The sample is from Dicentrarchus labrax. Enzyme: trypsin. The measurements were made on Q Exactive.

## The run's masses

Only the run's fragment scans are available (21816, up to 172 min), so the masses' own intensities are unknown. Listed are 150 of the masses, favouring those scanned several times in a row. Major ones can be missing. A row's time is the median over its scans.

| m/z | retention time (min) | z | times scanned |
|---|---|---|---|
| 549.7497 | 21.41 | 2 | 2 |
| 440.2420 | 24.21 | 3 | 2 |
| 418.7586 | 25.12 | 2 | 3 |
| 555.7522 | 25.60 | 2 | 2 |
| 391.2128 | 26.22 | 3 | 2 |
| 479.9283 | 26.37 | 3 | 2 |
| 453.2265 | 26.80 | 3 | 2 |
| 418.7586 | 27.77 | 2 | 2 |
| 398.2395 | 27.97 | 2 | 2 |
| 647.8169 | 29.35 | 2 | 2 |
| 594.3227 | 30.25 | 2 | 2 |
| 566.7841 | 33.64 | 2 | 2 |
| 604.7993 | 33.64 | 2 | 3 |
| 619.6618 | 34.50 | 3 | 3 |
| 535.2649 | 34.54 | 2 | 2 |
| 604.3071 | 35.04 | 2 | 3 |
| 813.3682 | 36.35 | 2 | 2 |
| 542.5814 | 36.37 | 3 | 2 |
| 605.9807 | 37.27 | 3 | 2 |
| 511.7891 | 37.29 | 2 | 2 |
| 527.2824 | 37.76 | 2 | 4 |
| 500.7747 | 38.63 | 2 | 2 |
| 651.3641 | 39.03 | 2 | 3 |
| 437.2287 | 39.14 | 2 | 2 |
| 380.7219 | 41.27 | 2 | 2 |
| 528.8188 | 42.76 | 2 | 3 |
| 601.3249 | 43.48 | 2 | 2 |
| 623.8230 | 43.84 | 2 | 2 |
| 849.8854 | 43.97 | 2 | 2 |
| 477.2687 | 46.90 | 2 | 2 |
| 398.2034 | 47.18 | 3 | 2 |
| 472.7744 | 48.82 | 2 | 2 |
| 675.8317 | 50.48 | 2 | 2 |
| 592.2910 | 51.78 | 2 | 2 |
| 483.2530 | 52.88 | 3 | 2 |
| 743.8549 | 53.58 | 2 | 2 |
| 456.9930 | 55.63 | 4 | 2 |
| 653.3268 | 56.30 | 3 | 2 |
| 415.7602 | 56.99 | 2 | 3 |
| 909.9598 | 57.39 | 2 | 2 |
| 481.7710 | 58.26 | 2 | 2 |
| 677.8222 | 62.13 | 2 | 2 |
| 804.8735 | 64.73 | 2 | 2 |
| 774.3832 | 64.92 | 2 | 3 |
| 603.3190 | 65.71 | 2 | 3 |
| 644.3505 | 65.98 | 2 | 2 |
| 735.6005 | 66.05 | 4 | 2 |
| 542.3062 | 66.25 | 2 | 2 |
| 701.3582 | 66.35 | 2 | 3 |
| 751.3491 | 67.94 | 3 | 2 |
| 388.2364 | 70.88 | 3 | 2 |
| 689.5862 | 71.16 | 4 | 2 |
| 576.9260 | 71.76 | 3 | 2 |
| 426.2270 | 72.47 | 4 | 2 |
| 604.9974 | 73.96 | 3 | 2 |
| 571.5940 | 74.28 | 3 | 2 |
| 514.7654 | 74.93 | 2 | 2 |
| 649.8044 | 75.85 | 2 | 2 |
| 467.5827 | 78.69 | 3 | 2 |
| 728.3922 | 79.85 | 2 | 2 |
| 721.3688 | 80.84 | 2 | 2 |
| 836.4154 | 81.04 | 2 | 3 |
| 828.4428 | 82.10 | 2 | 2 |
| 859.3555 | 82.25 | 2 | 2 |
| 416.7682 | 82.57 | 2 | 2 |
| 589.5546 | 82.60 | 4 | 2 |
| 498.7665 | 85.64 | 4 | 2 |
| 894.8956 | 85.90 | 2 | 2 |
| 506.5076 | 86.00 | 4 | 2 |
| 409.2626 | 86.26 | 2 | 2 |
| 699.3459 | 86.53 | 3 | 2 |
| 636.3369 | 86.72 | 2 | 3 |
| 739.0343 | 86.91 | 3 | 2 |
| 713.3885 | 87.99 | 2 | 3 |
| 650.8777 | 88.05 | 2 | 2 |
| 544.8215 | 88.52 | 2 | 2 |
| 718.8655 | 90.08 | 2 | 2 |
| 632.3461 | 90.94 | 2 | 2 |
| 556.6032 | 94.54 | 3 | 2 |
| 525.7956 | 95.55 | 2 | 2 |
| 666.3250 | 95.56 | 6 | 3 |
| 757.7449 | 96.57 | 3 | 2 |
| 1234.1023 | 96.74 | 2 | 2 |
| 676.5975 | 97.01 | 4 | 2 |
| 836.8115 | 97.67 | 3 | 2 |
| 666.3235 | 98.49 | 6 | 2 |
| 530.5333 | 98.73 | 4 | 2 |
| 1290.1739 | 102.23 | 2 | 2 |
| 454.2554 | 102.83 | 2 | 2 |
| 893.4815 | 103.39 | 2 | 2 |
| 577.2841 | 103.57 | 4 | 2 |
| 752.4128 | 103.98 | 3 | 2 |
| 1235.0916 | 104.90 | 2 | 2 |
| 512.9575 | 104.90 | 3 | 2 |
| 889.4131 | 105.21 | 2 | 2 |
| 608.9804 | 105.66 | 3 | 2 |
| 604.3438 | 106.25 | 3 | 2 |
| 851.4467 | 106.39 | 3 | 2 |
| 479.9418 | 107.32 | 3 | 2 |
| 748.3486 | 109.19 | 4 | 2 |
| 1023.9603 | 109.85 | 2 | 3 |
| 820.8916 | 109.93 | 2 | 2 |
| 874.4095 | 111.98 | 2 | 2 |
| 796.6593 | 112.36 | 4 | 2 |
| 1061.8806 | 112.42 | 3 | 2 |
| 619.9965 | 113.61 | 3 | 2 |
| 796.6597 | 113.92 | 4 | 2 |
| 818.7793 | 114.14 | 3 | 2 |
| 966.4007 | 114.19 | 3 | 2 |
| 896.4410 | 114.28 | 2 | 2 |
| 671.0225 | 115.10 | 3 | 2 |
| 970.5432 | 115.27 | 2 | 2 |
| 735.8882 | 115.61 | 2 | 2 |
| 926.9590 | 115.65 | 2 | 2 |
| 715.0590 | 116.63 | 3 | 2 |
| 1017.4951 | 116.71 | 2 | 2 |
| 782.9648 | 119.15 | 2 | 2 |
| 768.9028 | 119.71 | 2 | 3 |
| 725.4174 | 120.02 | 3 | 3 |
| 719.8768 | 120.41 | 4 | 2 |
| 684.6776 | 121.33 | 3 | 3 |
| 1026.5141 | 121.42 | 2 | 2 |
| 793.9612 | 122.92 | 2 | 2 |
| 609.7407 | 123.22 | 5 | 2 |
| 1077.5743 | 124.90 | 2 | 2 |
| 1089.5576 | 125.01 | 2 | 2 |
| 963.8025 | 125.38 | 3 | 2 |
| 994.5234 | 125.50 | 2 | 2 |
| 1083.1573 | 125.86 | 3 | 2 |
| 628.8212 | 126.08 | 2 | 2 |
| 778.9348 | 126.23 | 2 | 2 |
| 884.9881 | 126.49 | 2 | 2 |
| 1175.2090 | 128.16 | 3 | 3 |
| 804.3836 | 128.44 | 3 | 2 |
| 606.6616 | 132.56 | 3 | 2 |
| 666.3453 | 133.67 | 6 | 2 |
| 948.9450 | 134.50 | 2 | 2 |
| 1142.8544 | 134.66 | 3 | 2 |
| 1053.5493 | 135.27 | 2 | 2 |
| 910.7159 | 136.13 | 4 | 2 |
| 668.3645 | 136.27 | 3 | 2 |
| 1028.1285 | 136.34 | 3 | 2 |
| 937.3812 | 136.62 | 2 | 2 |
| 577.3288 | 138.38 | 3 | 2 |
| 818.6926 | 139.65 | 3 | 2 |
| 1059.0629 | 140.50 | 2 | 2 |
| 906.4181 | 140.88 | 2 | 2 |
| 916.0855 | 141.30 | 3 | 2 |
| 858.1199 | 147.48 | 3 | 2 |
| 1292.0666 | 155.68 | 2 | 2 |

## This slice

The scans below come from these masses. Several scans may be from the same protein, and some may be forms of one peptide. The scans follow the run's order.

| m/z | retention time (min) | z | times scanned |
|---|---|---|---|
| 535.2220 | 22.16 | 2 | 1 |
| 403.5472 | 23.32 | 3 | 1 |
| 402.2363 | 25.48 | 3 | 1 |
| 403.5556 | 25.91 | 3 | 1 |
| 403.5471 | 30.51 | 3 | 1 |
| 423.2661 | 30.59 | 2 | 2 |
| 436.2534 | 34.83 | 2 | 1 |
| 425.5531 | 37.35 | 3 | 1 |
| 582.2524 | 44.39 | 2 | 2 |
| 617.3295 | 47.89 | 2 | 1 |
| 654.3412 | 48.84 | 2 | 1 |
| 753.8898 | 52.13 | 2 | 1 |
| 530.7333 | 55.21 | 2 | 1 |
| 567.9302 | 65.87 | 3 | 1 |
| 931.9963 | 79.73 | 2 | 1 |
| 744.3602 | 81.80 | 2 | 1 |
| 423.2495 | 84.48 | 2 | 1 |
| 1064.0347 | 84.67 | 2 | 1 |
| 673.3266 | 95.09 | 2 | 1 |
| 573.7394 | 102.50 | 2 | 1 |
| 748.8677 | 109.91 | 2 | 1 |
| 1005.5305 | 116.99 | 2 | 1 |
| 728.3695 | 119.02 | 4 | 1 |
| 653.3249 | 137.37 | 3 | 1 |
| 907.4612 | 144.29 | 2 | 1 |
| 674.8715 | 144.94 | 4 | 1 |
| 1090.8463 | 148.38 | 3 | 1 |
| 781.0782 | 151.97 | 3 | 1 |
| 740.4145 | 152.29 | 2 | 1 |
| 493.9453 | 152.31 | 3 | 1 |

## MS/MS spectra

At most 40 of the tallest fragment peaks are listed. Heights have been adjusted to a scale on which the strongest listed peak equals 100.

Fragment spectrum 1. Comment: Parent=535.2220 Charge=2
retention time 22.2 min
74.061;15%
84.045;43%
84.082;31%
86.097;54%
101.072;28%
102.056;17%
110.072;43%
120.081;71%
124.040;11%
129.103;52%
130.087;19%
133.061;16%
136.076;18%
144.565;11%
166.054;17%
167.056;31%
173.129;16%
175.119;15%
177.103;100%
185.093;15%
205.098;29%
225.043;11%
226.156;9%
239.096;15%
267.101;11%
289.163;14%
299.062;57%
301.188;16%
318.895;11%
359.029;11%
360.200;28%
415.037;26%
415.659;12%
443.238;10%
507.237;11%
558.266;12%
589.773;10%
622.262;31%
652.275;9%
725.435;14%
Identified fragments: {"imm(Q-NH3)": 84.045, "imm(Q)": 101.072, "imm(F)": 120.081, "y(1)": 175.119, "a(2)": 177.103, "b(2)": 205.098, "y(2)": 289.163, "y(3)": 360.200, "y(4)-CH4SO": 443.238, "y(4)": 507.237, "y(5)-CH4SO": 558.266, "y(5)": 622.262}
Match: GFDQDM(+15.99)ANR, very high, 99%
Protein: thioredoxin-disulfide reductase (NADPH) (A0A8C4EY79)

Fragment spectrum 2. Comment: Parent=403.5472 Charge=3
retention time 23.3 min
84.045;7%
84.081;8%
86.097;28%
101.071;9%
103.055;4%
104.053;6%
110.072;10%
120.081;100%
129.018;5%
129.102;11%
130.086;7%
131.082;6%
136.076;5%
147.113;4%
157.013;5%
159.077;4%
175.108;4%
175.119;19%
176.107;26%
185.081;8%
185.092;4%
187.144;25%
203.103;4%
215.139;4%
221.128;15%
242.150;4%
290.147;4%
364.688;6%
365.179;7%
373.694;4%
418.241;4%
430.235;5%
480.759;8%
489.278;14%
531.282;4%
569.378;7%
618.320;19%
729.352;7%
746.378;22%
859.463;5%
Identified fragments: {"imm(E-H2O)": 84.045, "imm(K-NH3)": 84.081, "imm(L/I)": 86.097, "imm(Q)": 101.071, "imm(F)": 120.081, "internal-TT-CO": 175.108, "y(1)": 175.119, "internal-TT-H2O": 185.092, "internal-TL-CO": 187.144, "internal-TT": 203.103, "internal-TL": 215.139, "a(2)": 221.128, "internal-LQ": 242.150, "y(2)": 290.147, "y(6)-H2O++": 364.688, "y(6)-NH3++": 365.179, "y(6)++": 373.694, "y(3)": 418.241, "y(7)++": 430.235, "y(8)++": 480.759, "y(4)": 489.278, "y(9)++": 531.282, "y(5)": 618.320, "y(6)-NH3": 729.352, "y(6)": 746.378, "y(7)": 859.463}
Match: FTTLQEAKDR, very high, 99%
Protein: Uricase (uox, A0A8C4IAE6)

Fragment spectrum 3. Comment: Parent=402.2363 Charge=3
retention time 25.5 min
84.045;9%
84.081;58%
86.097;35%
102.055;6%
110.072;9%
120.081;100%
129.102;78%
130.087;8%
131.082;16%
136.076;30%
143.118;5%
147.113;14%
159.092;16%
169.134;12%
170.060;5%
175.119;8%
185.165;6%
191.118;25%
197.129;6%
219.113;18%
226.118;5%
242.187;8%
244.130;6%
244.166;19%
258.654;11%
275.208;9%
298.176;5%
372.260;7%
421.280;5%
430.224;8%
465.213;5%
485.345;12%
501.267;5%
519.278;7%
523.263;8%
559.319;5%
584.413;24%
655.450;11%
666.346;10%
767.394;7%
Identified fragments: {"imm(E-H2O)": 84.045, "imm(K-NH3)": 84.081, "imm(L/I)": 86.097, "imm(E)": 102.055, "imm(F)": 120.081, "y(1)-H2O": 129.102, "y(1)-NH3": 130.087, "y(1)": 147.113, "b(2)": 242.187, "y(2)": 275.208, "internal-PVT": 298.176, "b(4)-NH3": 421.280, "y(4)-H2O": 501.267, "y(4)": 519.278, "y(5)": 666.346, "y(6)": 767.394}
Match: KLPVTFEDKK, very high, 99%
Protein: Intersectin-1 (itsn1, A0A8C4GZX9)

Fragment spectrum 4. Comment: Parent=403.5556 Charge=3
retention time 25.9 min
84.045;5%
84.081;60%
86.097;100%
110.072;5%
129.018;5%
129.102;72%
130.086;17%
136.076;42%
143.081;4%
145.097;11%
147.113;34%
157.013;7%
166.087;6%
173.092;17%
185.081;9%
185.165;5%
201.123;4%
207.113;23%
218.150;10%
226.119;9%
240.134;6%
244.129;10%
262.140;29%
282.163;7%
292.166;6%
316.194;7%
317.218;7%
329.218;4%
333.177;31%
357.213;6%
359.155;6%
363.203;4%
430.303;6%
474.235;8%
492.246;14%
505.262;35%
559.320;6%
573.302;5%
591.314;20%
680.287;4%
Identified fragments: {"imm(E-H2O)": 84.045, "imm(K-NH3)": 84.081, "imm(L/I)": 86.097, "y(1)-H2O": 129.102, "y(1)-NH3": 130.086, "imm(Y)": 136.076, "internal-AA": 143.081, "internal-TA-CO": 145.097, "y(1)": 147.113, "internal-TA": 173.092, "a(2)": 207.113, "y(2)-H2O": 244.129, "y(2)": 262.140, "internal-YK": 292.166, "y(3)": 333.177, "internal-KEV": 357.213, "internal-TAAD": 359.155, "b(3)": 363.203, "b(4)-H2O": 474.235, "b(4)": 492.246, "y(5)": 505.262, "b(5)-H2O": 573.302, "b(5)": 591.314}
Match: AYKEVLTAADK, very high, 99%
Protein: Cytochrome c oxidase subunit 4 (LOC127377540, A0A8C4HR45)

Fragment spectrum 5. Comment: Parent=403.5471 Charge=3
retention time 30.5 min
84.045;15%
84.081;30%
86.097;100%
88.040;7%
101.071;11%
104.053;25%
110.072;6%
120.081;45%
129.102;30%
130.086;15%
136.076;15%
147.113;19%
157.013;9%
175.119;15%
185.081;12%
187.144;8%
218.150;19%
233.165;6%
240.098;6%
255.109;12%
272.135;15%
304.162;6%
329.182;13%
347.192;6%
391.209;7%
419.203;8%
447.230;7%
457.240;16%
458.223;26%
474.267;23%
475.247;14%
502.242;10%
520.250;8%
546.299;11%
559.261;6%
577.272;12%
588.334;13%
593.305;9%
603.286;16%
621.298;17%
Identified fragments: {"imm(E-H2O)": 84.045, "imm(K-NH3)": 84.081, "imm(L/I)": 86.097, "a(1)": 88.040, "imm(Q)": 101.071, "imm(F)": 120.081, "y(1)-H2O": 129.102, "y(1)-NH3": 130.086, "y(1)": 147.113, "y(2)": 218.150, "b(2)-NH3": 255.109, "b(2)": 272.135, "y(3)-H2O": 329.182, "y(3)": 347.192, "a(3)": 391.209, "b(3)": 419.203, "y(4)-H2O": 457.240, "y(4)-NH3": 458.223, "y(4)": 475.247, "b(4)-H2O": 502.242, "b(4)": 520.250, "y(5)": 588.334, "a(5)": 593.305, "b(5)-H2O": 603.286, "b(5)": 621.298}
Match: DRFTTLQEAK, very high, 99%
Protein: Uricase (uox, A0A8C4IAE6)

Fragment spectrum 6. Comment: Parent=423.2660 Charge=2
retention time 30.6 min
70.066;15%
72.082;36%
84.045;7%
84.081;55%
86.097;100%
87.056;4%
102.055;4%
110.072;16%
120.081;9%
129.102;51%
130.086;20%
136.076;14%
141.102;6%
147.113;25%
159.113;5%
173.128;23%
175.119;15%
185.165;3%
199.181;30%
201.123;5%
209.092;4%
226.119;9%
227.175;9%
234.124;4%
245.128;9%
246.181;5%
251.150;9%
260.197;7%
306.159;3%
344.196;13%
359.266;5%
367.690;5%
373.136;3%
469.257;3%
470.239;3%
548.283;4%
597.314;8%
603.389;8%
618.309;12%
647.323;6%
Identified fragments: {"imm(P)": 70.066, "imm(V)": 72.082, "imm(K-NH3)": 84.081, "imm(L/I)": 86.097, "imm(N)": 87.056, "imm(F)": 120.081, "y(1)-H2O": 129.102, "y(1)-NH3": 130.086, "y(1)": 147.113, "b(2)-NH3": 226.119, "internal-PF": 245.128, "y(2)": 260.197, "internal-PFV": 344.196, "y(3)": 359.266, "b(4)-H2O": 469.257, "b(4)-NH3": 470.239, "y(5)": 603.389}
Match: KNPFVLK, high, 95%
Protein: Rho GDP-dissociation inhibitor 1 (arhgdia, A0A8C4IQL6)

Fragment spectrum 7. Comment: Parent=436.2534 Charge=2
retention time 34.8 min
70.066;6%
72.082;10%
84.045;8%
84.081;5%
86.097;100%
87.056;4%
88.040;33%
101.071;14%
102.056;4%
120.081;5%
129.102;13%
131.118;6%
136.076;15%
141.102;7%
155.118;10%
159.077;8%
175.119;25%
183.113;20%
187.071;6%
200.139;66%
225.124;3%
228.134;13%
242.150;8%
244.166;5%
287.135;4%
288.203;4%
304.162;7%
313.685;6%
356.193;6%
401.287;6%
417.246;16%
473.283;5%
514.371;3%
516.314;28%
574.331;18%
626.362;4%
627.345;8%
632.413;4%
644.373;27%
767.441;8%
Identified fragments: {"imm(V)": 72.082, "imm(E-H2O)": 84.045, "imm(L/I)": 86.097, "a(1)": 87.056, "imm(Q)": 101.071, "imm(E)": 102.056, "y(1)": 175.119, "a(2)": 200.139, "b(2)": 228.134, "internal-LQ": 242.150, "y(2)-NH3": 287.135, "y(2)": 304.162, "y(5)-H2O++": 313.685, "b(3)": 356.193, "y(3)": 417.246, "y(4)": 516.314, "y(5)-H2O": 626.362, "y(5)-NH3": 627.345, "y(5)": 644.373}
Match: NLQVIER, very high, 99%
Protein: Apoptosis-inducing factor 1, mitochondrial (aifm1, A0A8C4I295)

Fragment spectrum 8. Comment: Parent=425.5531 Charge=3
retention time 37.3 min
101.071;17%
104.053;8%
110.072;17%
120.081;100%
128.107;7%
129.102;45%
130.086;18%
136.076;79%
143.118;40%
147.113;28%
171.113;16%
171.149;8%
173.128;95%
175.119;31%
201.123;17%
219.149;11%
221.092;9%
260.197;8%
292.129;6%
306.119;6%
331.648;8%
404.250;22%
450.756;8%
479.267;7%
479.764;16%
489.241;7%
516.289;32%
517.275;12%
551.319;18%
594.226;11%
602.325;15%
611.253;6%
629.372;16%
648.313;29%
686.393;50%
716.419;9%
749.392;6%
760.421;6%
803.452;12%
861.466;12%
Identified fragments: {"a(1)": 101.071, "imm(H)": 110.072, "imm(F)": 120.081, "y(1)-H2O": 129.102, "y(1)-NH3": 130.086, "y(1)": 147.113, "y(2)": 260.197, "internal-FGS": 292.129, "b(3)-NH3": 306.119, "y(4)": 404.250, "y(5)": 551.319, "b(6)-NH3": 594.226, "b(6)": 611.253}
Match: QGHSSNLFGSIK, high, 90%
Protein: alpha-1,2-Mannosidase (man1a1, A0A8P4KGP2)

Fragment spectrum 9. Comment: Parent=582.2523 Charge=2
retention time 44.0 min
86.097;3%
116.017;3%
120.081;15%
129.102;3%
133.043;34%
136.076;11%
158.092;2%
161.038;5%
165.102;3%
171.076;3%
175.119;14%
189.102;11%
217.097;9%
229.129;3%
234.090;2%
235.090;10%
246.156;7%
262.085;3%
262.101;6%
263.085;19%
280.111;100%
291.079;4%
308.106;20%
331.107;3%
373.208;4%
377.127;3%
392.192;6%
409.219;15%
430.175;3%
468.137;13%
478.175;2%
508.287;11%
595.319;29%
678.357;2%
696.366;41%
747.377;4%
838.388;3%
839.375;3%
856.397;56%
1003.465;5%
Identified fragments: {"imm(F)": 120.081, "a(1)": 133.043, "imm(Y)": 136.076, "y(1)-NH3": 158.092, "y(1)": 175.119, "y(2)-NH3": 229.129, "internal-C(+57.02)T-CO": 234.090, "y(2)": 246.156, "internal-C(+57.02)T": 262.085, "a(2)": 280.111, "b(2)": 308.106, "y(3)-NH3": 392.192, "y(3)": 409.219, "b(3)": 468.137, "y(4)": 508.287, "y(5)": 595.319, "y(6)-H2O": 678.357, "y(6)": 696.366, "y(7)-H2O": 838.388, "y(7)-NH3": 839.375, "y(7)": 856.397, "y(8)": 1003.465}
Match: C(+57.02)FC(+57.02)TSVYAR, very high, 99%
Protein: Uricase (uox, A0A8C4IAE6)

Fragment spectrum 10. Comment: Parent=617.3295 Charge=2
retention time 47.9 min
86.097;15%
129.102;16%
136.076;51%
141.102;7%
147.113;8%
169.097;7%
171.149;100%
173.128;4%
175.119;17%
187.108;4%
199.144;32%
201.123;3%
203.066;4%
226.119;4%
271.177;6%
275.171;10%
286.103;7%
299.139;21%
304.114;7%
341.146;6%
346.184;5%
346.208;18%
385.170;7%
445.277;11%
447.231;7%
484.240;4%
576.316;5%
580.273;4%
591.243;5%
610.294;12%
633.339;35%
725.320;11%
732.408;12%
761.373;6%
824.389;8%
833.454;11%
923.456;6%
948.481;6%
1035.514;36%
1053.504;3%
Identified fragments: {"y(1)-H2O": 129.102, "y(1)": 147.113, "internal-VS-H2O": 169.097, "a(2)": 171.149, "internal-VS": 187.108, "b(2)": 199.144, "y(2)-NH3": 201.123, "internal-SD": 203.066, "y(3)": 275.171, "internal-SDT-H2O": 286.103, "internal-SDT": 304.114, "y(4)": 346.208, "y(5)": 445.277, "b(5)-H2O": 484.240, "y(6)": 576.316, "y(7)": 633.339, "y(8)": 732.408, "y(9)": 833.454, "y(10)": 948.481, "y(11)": 1035.514}
Match: VVSDTVGMVAGAK, very high, 99%
Protein: Perilipin (plin3, A0A8P4KHG9)

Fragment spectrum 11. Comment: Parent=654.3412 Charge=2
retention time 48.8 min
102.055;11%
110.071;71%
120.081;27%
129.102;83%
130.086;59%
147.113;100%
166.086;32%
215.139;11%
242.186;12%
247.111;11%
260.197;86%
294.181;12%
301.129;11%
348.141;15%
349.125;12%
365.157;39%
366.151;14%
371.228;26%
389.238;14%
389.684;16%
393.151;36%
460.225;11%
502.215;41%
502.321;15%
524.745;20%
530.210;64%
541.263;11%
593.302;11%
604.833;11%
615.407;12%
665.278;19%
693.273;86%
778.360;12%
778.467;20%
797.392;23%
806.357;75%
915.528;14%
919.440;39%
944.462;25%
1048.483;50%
Identified fragments: {"imm(E)": 102.055, "imm(H)": 110.071, "y(1)-H2O": 129.102, "y(1)-NH3": 130.086, "y(1)": 147.113, "y(2)-H2O": 242.186, "y(2)": 260.197, "internal-HY": 301.129, "a(4)": 365.157, "y(3)-H2O": 371.228, "y(3)": 389.238, "b(4)": 393.151, "b(8)++": 460.225, "a(5)": 502.215, "y(4)": 502.321, "b(9)++": 524.745, "b(5)": 530.210, "y(5)": 615.407, "a(6)": 665.278, "b(6)": 693.273, "a(7)": 778.360, "y(6)": 778.467, "b(7)": 806.357, "y(7)": 915.528, "b(8)": 919.440, "b(9)": 1048.483}
Match: (-17.03)-QGSHHYIIELK, very high, 99%
Protein: Uricase (uox, A0A8C4IAE6)
Another precursor seems to contribute: NNHFGFGAGNFK/2 at m/z 655.31, with y(2) 294.181, b(3) 366.151, y(6) 593.302, y(8) 797.392, y(9) 944.462

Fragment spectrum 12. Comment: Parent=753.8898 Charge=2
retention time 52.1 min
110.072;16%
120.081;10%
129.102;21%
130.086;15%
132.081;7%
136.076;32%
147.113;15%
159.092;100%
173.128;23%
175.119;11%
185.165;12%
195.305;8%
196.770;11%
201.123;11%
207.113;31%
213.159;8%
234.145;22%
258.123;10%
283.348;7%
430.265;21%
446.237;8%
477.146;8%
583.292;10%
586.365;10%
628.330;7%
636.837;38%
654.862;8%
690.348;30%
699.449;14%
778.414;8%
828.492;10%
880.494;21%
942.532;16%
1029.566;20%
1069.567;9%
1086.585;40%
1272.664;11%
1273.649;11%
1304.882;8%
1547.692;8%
Identified fragments: {"y(1)-H2O": 129.102, "y(1)-NH3": 130.086, "imm(Y)": 136.076, "y(1)": 147.113, "imm(W)": 159.092, "a(2)": 207.113, "y(2)": 234.145, "internal-AW": 258.123, "y(4)": 430.265, "y(5)": 586.365, "y(11)-NH3++": 628.330, "y(11)++": 636.837, "y(6)": 699.449, "y(7)": 828.492, "y(8)": 942.532, "y(9)": 1029.566, "y(10)-NH3": 1069.567, "y(10)": 1086.585, "y(11)": 1272.664}
Match: YAWGSNELRPVSK, very high, 99%
Protein: alpha-1,2-Mannosidase (man1a1, A0A8P4KGP2)

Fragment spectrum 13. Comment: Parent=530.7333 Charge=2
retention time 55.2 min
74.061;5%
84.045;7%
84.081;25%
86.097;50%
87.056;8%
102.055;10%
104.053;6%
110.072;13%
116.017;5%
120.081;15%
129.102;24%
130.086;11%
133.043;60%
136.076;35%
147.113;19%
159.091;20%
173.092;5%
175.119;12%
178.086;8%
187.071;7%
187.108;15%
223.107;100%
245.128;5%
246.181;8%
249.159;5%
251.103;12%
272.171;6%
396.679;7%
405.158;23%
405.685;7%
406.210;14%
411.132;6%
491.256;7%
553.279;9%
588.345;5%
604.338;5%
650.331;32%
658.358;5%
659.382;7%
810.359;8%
Identified fragments: {"imm(K-NH3)": 84.081, "imm(F)": 120.081, "y(1)-H2O": 129.102, "y(1)-NH3": 130.086, "imm(C(cam))": 133.043, "imm(Y)": 136.076, "y(1)": 147.113, "a(2)": 223.107, "internal-PF": 245.128, "y(2)": 246.181, "b(2)": 251.103, "internal-C(+57.02)PF": 405.158, "y(6)++": 405.685, "y(3)": 406.210, "b(3)": 411.132, "y(4)": 553.279, "y(5)": 650.331, "y(6)": 810.359}
Match: SYC(+57.02)PFC(+57.02)VK, very high, 99%
Protein: thioredoxin-disulfide reductase (NADPH) (A0A8C4EY79)

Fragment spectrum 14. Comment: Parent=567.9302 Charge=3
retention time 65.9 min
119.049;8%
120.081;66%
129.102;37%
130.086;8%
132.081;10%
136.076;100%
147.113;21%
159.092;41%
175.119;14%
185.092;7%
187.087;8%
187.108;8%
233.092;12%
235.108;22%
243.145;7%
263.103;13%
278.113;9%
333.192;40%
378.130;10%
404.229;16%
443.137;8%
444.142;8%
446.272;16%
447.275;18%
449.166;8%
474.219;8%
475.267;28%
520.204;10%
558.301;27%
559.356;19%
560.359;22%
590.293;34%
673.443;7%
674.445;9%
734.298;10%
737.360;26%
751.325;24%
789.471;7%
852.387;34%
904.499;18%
Identified fragments: {"imm(F)": 120.081, "y(1)-H2O": 129.102, "y(1)-NH3": 130.086, "imm(Y)": 136.076, "y(1)": 147.113, "imm(W)": 159.092, "internal-DF-CO": 235.108, "internal-NK": 243.145, "internal-DF": 263.103, "b(2)": 278.113, "y(2)": 333.192, "internal-DFD": 378.130, "y(3)": 404.229, "internal-DFDA": 449.166, "internal-KTED": 474.219, "y(4)": 475.267, "y(5)": 590.293, "b(6)-NH3": 734.298, "y(6)": 737.360, "b(6)": 751.325, "y(7)": 852.387}
Match: YNKTEDVDFDAAWK, very high, 99%
Protein: Uricase (uox, A0A8C4IAE6)

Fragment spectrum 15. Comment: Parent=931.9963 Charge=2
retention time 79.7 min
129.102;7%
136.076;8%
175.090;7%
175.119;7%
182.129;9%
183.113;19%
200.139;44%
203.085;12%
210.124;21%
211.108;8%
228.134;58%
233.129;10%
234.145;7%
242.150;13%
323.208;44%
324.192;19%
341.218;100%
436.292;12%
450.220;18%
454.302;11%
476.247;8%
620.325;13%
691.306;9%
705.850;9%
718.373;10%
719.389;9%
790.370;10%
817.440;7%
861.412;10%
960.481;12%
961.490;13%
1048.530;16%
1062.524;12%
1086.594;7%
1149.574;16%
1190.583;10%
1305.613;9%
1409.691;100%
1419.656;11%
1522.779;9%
Identified fragments: none
Match: none found
A peptide near this m/z would explain some peaks: AMLQNDQMNVELTAER/2 at m/z 931.94, with y(1) 175.119, b(2) 203.085, y(4) 476.247, y(6) 718.373, y(7) 817.440, y(9) 1062.524, y(10) 1190.583, y(11) 1305.613, y(12) 1419.656

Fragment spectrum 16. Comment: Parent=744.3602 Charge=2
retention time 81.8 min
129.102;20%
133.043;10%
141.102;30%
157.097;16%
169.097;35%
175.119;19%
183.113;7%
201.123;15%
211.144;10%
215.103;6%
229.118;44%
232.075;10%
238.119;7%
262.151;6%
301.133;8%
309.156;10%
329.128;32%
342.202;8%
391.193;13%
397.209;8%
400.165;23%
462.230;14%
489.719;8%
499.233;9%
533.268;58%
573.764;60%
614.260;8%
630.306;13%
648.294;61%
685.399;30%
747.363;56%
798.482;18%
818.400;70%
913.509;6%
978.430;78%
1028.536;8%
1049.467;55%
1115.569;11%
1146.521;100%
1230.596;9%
Identified fragments: {"imm(C(cam))": 133.043, "internal-PA-CO": 141.102, "internal-PA": 169.097, "y(1)": 175.119, "a(2)": 201.123, "internal-LP": 211.144, "internal-VD": 215.103, "b(2)": 229.118, "internal-AC(+57.02)": 232.075, "internal-PAC(+57.02)": 329.128, "b(3)": 342.202, "y(3)": 391.193, "internal-DLPA": 397.209, "internal-PAC(+57.02)A": 400.165, "y(4)": 462.230, "y(9)++": 489.719, "internal-PAC(+57.02)AV": 499.233, "y(5)": 533.268, "y(11)++": 573.764, "internal-PAC(+57.02)AVD": 614.260, "y(12)++": 630.306, "y(6)": 648.294, "y(7)": 747.363, "y(8)": 818.400, "y(9)": 978.430, "y(10)": 1049.467, "y(11)": 1146.521}
Match: LDLPAC(+57.02)AVDAASER, very high, 99%
Protein: Beta-ureidopropionase (upb1, A0A8C4EA78)

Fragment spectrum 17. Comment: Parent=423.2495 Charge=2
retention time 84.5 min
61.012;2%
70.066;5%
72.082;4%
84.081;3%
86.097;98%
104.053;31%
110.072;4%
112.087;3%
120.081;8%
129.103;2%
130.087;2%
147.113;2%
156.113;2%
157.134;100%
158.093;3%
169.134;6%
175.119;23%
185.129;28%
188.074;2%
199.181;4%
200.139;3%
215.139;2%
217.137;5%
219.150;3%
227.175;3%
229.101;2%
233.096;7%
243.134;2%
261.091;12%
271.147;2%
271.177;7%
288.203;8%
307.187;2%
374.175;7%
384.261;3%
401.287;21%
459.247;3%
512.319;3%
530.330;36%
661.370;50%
Identified fragments: {"imm(L/I)": 86.097, "imm(M)": 104.053, "imm(R-NH3)": 112.087, "a(2)": 157.134, "y(1)-NH3": 158.093, "y(1)": 175.119, "b(2)": 185.129, "internal-LL-CO": 199.181, "internal-EL-CO": 215.139, "internal-LL": 227.175, "internal-ME-CO": 233.096, "internal-EL": 243.134, "internal-ME": 261.091, "y(2)-NH3": 271.177, "y(2)": 288.203, "internal-LME": 374.175, "y(3)-NH3": 384.261, "y(3)": 401.287, "y(4)-H2O": 512.319, "y(4)": 530.330, "y(5)": 661.370}
Match: ALMELLR, very high, 99%
Protein: Lon protease homolog, mitochondrial (LONP1, A0A8P4G4S7)

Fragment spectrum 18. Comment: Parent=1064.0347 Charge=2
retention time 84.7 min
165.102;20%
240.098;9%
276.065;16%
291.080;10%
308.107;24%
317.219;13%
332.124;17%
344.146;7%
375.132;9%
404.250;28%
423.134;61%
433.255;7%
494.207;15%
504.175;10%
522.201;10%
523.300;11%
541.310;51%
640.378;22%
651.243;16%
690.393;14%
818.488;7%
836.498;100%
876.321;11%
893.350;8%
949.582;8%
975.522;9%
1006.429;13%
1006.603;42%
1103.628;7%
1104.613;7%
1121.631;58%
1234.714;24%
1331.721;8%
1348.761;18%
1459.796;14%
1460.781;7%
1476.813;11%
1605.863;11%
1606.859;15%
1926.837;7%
Identified fragments: {"internal-C(+57.02)D": 276.065, "b(2)": 308.107, "y(3)": 317.219, "internal-DVE": 344.146, "internal-C(+57.02)DV": 375.132, "y(4)": 404.250, "b(3)": 423.134, "internal-PVVH": 433.255, "a(4)": 494.207, "internal-C(+57.02)DVE": 504.175, "b(4)": 522.201, "y(5)-H2O": 523.300, "y(5)": 541.310, "y(6)": 640.378, "b(5)": 651.243, "y(8)-H2O": 818.488, "y(8)": 836.498, "b(7)-NH3": 876.321, "b(7)": 893.350, "y(9)": 949.582, "b(8)": 1006.429, "y(10)": 1006.603, "y(11)-H2O": 1103.628, "y(11)-NH3": 1104.613, "y(11)": 1121.631, "y(12)": 1234.714, "y(13)-NH3": 1331.721, "y(13)": 1348.761, "y(14)-NH3": 1459.796, "y(14)": 1476.813, "y(15)": 1605.863, "y(15) iso1": 1606.859}
Match: FC(+57.02)DVEQNLN(+0.98)GIPVVHSGLK, very high, 99%
Protein: Uricase (uox, A0A8C4IAE6)

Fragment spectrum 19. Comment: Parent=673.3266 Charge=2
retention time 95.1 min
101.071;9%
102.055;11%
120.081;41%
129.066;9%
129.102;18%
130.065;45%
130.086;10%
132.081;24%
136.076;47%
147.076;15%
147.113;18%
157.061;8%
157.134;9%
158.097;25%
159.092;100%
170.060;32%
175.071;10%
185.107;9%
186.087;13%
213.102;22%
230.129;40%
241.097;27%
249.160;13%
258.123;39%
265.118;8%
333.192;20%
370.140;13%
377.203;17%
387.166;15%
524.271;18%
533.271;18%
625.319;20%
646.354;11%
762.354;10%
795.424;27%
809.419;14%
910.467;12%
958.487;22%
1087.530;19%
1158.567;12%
Identified fragments: {"imm(E)": 102.055, "imm(F)": 120.081, "y(1)-H2O": 129.102, "y(1)-NH3": 130.086, "imm(Y)": 136.076, "a(2)": 147.076, "y(1)": 147.113, "b(2)-H2O": 157.061, "imm(W)": 159.092, "b(2)": 175.071, "y(2)": 333.192, "y(4)": 533.271, "y(5)": 646.354, "y(6)": 809.419, "y(7)": 910.467}
Match: SSGGFTYIAEWK, very high, 98%
Protein: alpha-1,2-Mannosidase (man1a1, A0A8P4KGP2)
Another precursor seems to contribute: WAEYGLTFTEK/2 at m/z 672.83, with b(2) 258.123, y(3) 377.203, b(3) 387.166, y(4) 524.271, y(5) 625.319, y(7) 795.424, y(8) 958.487, y(9) 1087.530, y(10) 1158.567

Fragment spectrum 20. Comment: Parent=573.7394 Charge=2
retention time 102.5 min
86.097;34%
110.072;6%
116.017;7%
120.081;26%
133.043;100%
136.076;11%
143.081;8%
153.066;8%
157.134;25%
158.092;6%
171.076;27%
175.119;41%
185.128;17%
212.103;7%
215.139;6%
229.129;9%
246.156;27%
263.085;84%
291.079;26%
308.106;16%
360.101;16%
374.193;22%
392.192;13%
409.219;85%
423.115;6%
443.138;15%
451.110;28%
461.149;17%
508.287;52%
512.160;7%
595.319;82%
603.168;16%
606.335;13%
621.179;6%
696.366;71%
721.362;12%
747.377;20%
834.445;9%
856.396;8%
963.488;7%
Relative to scan 9, this peptide measures about 17.03 Da lighter. Recurring here: that scan's y(1), y(2), y(3), y(4), y(5), y(6) and y(7). Moved by the same mass: scan 9's b(2) to 291.079, b(3) to 451.110.
Identified fragments: {"a(1)": 116.017, "imm(F)": 120.081, "imm(C(cam))": 133.043, "imm(Y)": 136.076, "y(1)-NH3": 158.092, "y(1)": 175.119, "y(2)-NH3": 229.129, "y(2)": 246.156, "a(2)": 263.085, "b(2)": 291.079, "internal-FC(+57.02)": 308.106, "y(3)-NH3": 392.192, "y(3)": 409.219, "a(3)": 423.115, "b(3)": 451.110, "y(4)": 508.287, "y(5)": 595.319, "b(5)-H2O": 621.179, "y(6)": 696.366, "y(7)": 856.396}
Match: C(+39.99)FC(+57.02)TSVYAR, moderate, 75%
Protein: Uricase (uox, A0A8C4IAE6), if the peptide is right

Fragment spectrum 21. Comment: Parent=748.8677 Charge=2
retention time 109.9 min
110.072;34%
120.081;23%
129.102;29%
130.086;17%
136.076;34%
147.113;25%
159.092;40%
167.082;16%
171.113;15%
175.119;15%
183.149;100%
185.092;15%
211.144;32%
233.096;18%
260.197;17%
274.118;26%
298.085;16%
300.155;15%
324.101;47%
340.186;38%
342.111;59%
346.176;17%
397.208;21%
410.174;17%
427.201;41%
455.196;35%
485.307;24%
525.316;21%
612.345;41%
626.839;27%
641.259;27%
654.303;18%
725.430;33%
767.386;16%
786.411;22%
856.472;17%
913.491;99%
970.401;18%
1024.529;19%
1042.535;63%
Identified fragments: none
Match: unidentified

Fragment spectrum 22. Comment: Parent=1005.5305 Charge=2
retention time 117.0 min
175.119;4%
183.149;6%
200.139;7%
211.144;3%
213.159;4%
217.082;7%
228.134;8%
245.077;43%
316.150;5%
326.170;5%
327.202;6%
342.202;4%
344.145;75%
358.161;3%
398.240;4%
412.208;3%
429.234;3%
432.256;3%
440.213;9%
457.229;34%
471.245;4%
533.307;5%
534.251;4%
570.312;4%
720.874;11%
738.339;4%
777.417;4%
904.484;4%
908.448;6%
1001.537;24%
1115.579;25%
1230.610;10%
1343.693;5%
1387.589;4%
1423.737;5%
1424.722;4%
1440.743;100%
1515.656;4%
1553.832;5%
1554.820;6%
Identified fragments: {"y(1)": 175.119, "internal-LP-CO": 183.149, "internal-LP": 211.144, "internal-VL": 213.159, "a(2)": 217.082, "b(2)": 245.077, "a(3)": 316.150, "internal-PLD": 326.170, "internal-EVL": 342.202, "b(3)": 344.145, "a(4)": 429.234, "y(4)": 432.256, "internal-PLDN": 440.213, "b(4)": 457.229, "y(5)": 533.307, "b(5)": 570.312, "y(14)++": 720.874, "y(15)++": 777.417, "y(9)": 904.484, "y(10)": 1001.537, "y(11)": 1115.579, "y(12)": 1230.610, "y(13)": 1343.693, "y(14)": 1440.743, "y(15)": 1553.832}
Match: DEVLLPLDNPSGNITGTVR, very high, 99%
Protein: Uricase (uox, A0A8C4IAE6)
Another precursor seems to contribute: NIVAVGAGFC(+57.02)DGLGFGDNTK/2 at m/z 1006.48, with b(2) 228.134, b(3) 327.202, b(4) 398.240, y(5) 534.251, y(7) 738.339, y(9) 908.448, y(13) 1387.589, y(15) 1515.656

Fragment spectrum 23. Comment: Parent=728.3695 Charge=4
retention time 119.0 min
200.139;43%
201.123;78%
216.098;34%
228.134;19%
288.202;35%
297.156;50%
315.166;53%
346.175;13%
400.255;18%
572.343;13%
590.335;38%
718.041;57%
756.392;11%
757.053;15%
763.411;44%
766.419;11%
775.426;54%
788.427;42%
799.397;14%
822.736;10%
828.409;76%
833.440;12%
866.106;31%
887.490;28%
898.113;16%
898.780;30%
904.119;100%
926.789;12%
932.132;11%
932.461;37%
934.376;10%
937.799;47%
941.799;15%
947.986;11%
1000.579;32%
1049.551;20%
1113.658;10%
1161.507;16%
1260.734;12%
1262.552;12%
Identified fragments: none
Match: no reliable match

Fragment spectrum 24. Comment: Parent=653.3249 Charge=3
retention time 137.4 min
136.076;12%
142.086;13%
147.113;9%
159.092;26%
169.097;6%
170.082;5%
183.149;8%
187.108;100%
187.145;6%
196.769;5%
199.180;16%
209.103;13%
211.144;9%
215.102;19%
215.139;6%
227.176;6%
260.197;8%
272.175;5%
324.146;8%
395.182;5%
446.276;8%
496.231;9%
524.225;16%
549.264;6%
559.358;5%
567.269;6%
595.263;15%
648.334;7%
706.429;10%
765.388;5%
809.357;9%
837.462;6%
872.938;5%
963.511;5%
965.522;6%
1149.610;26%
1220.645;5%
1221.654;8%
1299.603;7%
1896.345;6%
Identified fragments: {"y(1)": 147.113, "imm(W)": 159.092, "internal-AP": 169.097, "a(2)": 187.108, "internal-HA": 209.103, "b(2)": 215.102, "y(2)": 260.197, "internal-WH": 324.146, "internal-WHA": 395.182, "y(3)": 446.276, "internal-AEWH": 524.225, "y(4)": 559.358, "y(5)": 706.429, "b(7)": 809.357, "y(6)": 837.462, "y(8)": 965.522, "y(10)": 1149.610, "y(11)": 1220.645}
Match: DVAEWHAPSAGMFLWIK, very high, 99%
Protein: Kynurenine/alpha-aminoadipate aminotransferase, mitochondrial (aadat, A0A8C4F2Q4)

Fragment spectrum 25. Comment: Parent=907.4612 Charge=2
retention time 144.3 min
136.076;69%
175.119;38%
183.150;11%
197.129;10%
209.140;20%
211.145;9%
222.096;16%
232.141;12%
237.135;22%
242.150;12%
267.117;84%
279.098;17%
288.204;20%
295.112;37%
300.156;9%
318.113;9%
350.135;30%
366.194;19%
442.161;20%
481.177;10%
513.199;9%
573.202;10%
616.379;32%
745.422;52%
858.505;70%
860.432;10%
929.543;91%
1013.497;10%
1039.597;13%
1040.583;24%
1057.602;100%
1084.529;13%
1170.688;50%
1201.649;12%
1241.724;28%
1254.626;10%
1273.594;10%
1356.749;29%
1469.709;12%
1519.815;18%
Identified fragments: {"imm(Y)": 136.076, "y(1)": 175.119, "internal-LQ": 242.150, "a(2)": 267.117, "internal-YD": 279.098, "y(2)": 288.204, "b(2)": 295.112, "internal-DAL": 300.156, "internal-YDA": 350.135, "internal-YYD": 442.161, "internal-YYDA": 513.199, "b(4)": 573.202, "y(5)": 616.379, "y(6)": 745.422, "y(7)": 858.505, "y(8)": 929.543, "y(9)-H2O": 1039.597, "y(9)-NH3": 1040.583, "y(9)": 1057.602, "y(10)": 1170.688, "y(11)": 1241.724, "y(12)": 1356.749, "y(13)": 1519.815}
Match: MYYDALQAIETNLIR, very high, 99%
Protein: alpha-1,2-Mannosidase (man1a1, A0A8P4KGP2)

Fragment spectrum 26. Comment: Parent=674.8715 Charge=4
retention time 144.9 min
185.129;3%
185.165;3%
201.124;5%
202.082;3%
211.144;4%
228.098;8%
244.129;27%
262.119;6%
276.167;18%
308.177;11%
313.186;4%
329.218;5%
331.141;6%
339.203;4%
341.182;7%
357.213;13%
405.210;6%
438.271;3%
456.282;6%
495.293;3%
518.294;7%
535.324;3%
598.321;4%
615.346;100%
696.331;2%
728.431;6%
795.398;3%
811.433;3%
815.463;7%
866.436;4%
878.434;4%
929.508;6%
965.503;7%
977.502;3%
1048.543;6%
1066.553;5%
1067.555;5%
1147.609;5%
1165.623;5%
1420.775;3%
Identified fragments: {"internal-AL": 185.129, "internal-IS": 201.124, "internal-NS": 202.082, "internal-LP": 211.144, "b(3)": 244.129, "internal-FN": 262.119, "y(2)": 276.167, "y(5)++": 308.177, "a(4)": 329.218, "b(4)-H2O": 339.203, "b(4)": 357.213, "y(3)": 405.210, "b(5)-H2O": 438.271, "b(5)": 456.282, "b(6)-H2O": 495.293, "y(4)": 518.294, "y(5)-NH3": 598.321, "y(5)": 615.346, "y(6)": 728.431, "y(7)": 815.463, "y(8)": 929.508, "b(15)": 1420.775}
Match: TAALVGISTAADHIVTVFNSLPLETR, high, 90%
Protein: Palmitoyl-protein thioesterase ABHD10, mitochondrial (A0A8P4KE15)

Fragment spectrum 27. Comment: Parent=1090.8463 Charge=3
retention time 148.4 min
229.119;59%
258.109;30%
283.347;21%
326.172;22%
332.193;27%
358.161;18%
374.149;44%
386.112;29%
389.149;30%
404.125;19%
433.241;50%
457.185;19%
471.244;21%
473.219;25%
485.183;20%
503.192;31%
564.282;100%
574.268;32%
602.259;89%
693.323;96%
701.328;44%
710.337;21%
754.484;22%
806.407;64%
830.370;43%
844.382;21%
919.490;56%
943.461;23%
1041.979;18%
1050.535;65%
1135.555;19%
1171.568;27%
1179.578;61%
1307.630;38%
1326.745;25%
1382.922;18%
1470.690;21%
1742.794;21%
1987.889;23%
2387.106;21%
Identified fragments: {"b(2)": 229.119, "internal-QE": 258.109, "y(3)": 332.193, "internal-ELD": 358.161, "internal-C(+57.02)NV": 374.149, "internal-EC(+57.02)N-H2O": 386.112, "b(3)": 389.149, "internal-EC(+57.02)N": 404.125, "y(4)": 433.241, "internal-ELDL": 471.244, "internal-C(+57.02)NVV": 473.219, "b(4)-H2O": 485.183, "b(4)": 503.192, "y(5)": 564.282, "a(5)": 574.268, "b(5)": 602.259, "y(6)": 693.323, "b(6)": 701.328, "y(7)": 806.407, "b(7)": 830.370, "y(8)": 919.490, "b(8)": 943.461, "y(18)-NH3++": 1041.979, "y(9)": 1050.535, "b(10)": 1171.568, "y(10)": 1179.578, "y(11)": 1307.630, "y(12)": 1470.690, "y(15)": 1742.794}
Match: VEC(+57.02)NVVELDLIEDGTNYQEMLLEMTGQK, very high, 99%
Protein: thioredoxin-disulfide reductase (NADPH) (A0A8C4EY79)

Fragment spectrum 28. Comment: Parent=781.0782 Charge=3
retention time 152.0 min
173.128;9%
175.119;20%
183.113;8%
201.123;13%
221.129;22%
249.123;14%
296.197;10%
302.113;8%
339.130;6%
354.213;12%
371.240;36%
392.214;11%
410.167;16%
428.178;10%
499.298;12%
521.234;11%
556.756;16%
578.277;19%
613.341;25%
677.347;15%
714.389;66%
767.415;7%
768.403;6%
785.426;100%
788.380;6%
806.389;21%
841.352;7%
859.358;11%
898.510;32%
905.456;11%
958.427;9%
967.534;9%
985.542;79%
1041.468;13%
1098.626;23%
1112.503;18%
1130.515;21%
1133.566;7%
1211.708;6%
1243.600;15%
Identified fragments: {"internal-VT-CO": 173.128, "y(1)": 175.119, "internal-VT-H2O": 183.113, "internal-VT": 201.123, "b(4)-H2O": 339.130, "y(3)-NH3": 354.213, "y(3)": 371.240, "b(5)-H2O": 410.167, "b(5)": 428.178, "y(4)": 499.298, "y(5)": 613.341, "y(6)": 714.389, "y(7)-H2O": 767.415, "y(7)-NH3": 768.403, "y(7)": 785.426, "b(9)-H2O": 841.352, "b(9)": 859.358, "y(8)": 898.510, "b(10)": 958.427, "y(9)-H2O": 967.534, "y(9)": 985.542, "b(11)-H2O": 1041.468, "y(10)": 1098.626, "b(12)-H2O": 1112.503, "b(12)": 1130.515, "y(11)": 1211.708, "b(13)": 1243.600}
Match: DGPSAGC(+57.02)TIVTALLSLATNQPVR, very high, 99%
Protein: Lon protease homolog, mitochondrial (LONP1, A0A8P4G4S7)
Another precursor seems to contribute: TFFPETWIWDLVEVGESGTK/3 at m/z 781.05, with b(2) 249.123, y(4) 392.214, y(6) 578.277, y(7) 677.347, y(8) 806.389, y(9) 905.456, y(11) 1133.566

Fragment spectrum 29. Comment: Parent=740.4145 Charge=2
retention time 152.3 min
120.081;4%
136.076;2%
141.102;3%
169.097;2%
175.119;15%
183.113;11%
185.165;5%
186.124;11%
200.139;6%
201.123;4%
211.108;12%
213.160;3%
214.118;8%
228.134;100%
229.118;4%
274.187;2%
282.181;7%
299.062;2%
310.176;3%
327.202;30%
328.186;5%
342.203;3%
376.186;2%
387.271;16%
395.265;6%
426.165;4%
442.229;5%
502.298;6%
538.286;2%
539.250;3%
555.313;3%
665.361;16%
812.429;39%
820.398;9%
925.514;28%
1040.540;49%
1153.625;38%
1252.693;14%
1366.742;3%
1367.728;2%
Identified fragments: {"imm(F)": 120.081, "imm(Y)": 136.076, "y(1)": 175.119, "internal-VL-CO": 185.165, "internal-NV-CO": 186.124, "a(2)": 200.139, "internal-LD-CO": 201.123, "b(2)-NH3": 211.108, "internal-VL": 213.160, "internal-NV": 214.118, "b(2)": 228.134, "internal-LD": 229.118, "y(2)": 274.187, "b(3)-NH3": 310.176, "b(3)": 327.202, "internal-VLD": 328.186, "internal-LDI": 342.203, "internal-DIF": 376.186, "y(3)": 387.271, "internal-FYD": 426.165, "internal-NVLD": 442.229, "y(4)": 502.298, "b(5)-NH3": 538.286, "internal-DIFY": 539.250, "b(5)": 555.313, "y(5)": 665.361, "y(6)": 812.429, "y(7)": 925.514, "y(8)": 1040.540, "y(9)": 1153.625, "y(10)": 1252.693, "y(11)": 1366.742}
Match: INVLDIFYDLVR, very high, 99%
Protein: Ras-related protein Rap-1b (RAP1B, E6ZF63)

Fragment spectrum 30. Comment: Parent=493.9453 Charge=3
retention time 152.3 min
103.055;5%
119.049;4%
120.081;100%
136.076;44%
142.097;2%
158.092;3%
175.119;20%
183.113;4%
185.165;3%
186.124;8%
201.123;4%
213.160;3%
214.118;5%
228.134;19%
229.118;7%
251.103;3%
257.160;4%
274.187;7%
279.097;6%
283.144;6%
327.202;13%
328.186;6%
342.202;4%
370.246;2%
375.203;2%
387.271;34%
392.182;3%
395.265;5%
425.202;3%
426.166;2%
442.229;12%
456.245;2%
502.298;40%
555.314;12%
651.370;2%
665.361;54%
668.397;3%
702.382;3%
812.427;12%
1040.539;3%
The same neutral mass as scan 29, in a different charge state and at about the same time. Recurring here: scan 29's b(5), y(1), y(2), y(3), y(4), y(5), y(6) and y(8).
Identified fragments: {"imm(F)": 120.081, "imm(Y)": 136.076, "y(1)-NH3": 158.092, "y(1)": 175.119, "internal-VL-CO": 185.165, "internal-NV-CO": 186.124, "internal-LD-CO": 201.123, "internal-VL": 213.160, "internal-NV": 214.118, "b(2)": 228.134, "internal-LD": 229.118, "internal-YD-CO": 251.103, "y(2)-NH3": 257.160, "y(2)": 274.187, "internal-YD": 279.097, "b(3)": 327.202, "internal-VLD": 328.186, "internal-LDI": 342.202, "y(3)-NH3": 370.246, "y(3)": 387.271, "internal-YDL": 392.182, "internal-FYD": 426.166, "internal-NVLD": 442.229, "y(4)": 502.298, "b(5)": 555.314, "b(6)-NH3": 651.370, "y(5)": 665.361, "b(6)": 668.397, "y(6)": 812.427, "y(8)": 1040.539}
Match: INVLDIFYDLVR, very high, 99%
Protein: Ras-related protein Rap-1b (RAP1B, E6ZF63)

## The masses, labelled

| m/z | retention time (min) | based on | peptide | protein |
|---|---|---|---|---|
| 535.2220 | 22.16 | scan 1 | GFDQDM(+15.99)ANR | thioredoxin-disulfide reductase (NADPH) (A0A8C4EY79) |
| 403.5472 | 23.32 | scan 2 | FTTLQEAKDR | uox |
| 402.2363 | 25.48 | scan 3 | KLPVTFEDKK | itsn1 |
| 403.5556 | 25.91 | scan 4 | AYKEVLTAADK | Cytochrome c oxidase subunit 4 (A0A8C4HR45) |
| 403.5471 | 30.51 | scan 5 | DRFTTLQEAK | uox |
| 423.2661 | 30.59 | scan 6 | KNPFVLK | arhgdia |
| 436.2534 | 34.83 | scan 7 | NLQVIER | aifm1 |
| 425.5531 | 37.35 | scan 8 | QGHSSNLFGSIK | man1a1 |
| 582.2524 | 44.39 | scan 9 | C(+57.02)FC(+57.02)TSVYAR | uox |
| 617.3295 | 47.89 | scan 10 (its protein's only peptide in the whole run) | VVSDTVGMVAGAK | plin3 (rests on one peptide) |
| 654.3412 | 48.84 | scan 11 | (-17.03)-QGSHHYIIELK | uox |
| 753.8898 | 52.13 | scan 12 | YAWGSNELRPVSK | man1a1 |
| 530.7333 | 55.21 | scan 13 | SYC(+57.02)PFC(+57.02)VK | thioredoxin-disulfide reductase (NADPH) (A0A8C4EY79) |
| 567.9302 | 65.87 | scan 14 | YNKTEDVDFDAAWK | uox |
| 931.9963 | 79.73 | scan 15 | unknown | - |
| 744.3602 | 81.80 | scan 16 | LDLPAC(+57.02)AVDAASER | upb1 |
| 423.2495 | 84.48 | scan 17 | ALMELLR | LONP1 |
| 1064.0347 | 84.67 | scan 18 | FC(+57.02)DVEQNLN(+0.98)GIPVVHSGLK | uox |
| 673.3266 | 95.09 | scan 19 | SSGGFTYIAEWK | man1a1 |
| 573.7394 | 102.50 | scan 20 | C(+39.99)FC(+57.02)TSVYAR (uncertain) | uox, if the peptide is right |
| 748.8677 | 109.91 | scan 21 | unknown | - |
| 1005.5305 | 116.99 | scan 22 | DEVLLPLDNPSGNITGTVR | uox |
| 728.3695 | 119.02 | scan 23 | unknown | - |
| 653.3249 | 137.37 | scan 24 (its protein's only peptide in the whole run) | DVAEWHAPSAGMFLWIK | aadat (rests on one peptide) |
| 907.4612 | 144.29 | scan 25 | MYYDALQAIETNLIR | man1a1 |
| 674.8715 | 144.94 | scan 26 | TAALVGISTAADHIVTVFNSLPLETR | Palmitoyl-protein thioesterase ABHD10, mitochondrial (A0A8P4KE15) |
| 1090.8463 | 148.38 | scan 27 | VEC(+57.02)NVVELDLIEDGTNYQEMLLEMTGQK | thioredoxin-disulfide reductase (NADPH) (A0A8C4EY79) |
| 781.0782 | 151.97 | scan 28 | DGPSAGC(+57.02)TIVTALLSLATNQPVR | LONP1 |
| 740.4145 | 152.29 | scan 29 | INVLDIFYDLVR | RAP1B |
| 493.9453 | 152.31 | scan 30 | INVLDIFYDLVR | RAP1B |

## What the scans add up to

- Scans 1, 13 and 27: 3 peptides of thioredoxin-disulfide reductase (NADPH) (A0A8C4EY79). These scans cover residues 32-39, 49-76 and 330-338 of its 602 residues.
- Scans 2, 5, 9, 11, 14, 18 and 22: 7 peptides of Uricase (uox, A0A8C4IAE6). These scans cover residues 29-39, 135-153, 171-191, 194-207 and 274-292 of its 299 residues. Scan 20 may belong here too.
- Scans 8, 12, 19 and 25: 4 peptides of alpha-1,2-Mannosidase (man1a1, A0A8P4KGP2). These scans cover residues 182-206, 405-419 and 421-432 of its 622 residues.
- Scans 17 and 28: 2 peptides of Lon protease homolog, mitochondrial (LONP1, A0A8P4G4S7). These scans cover residues 187-193 and 905-927 of its 1005 residues.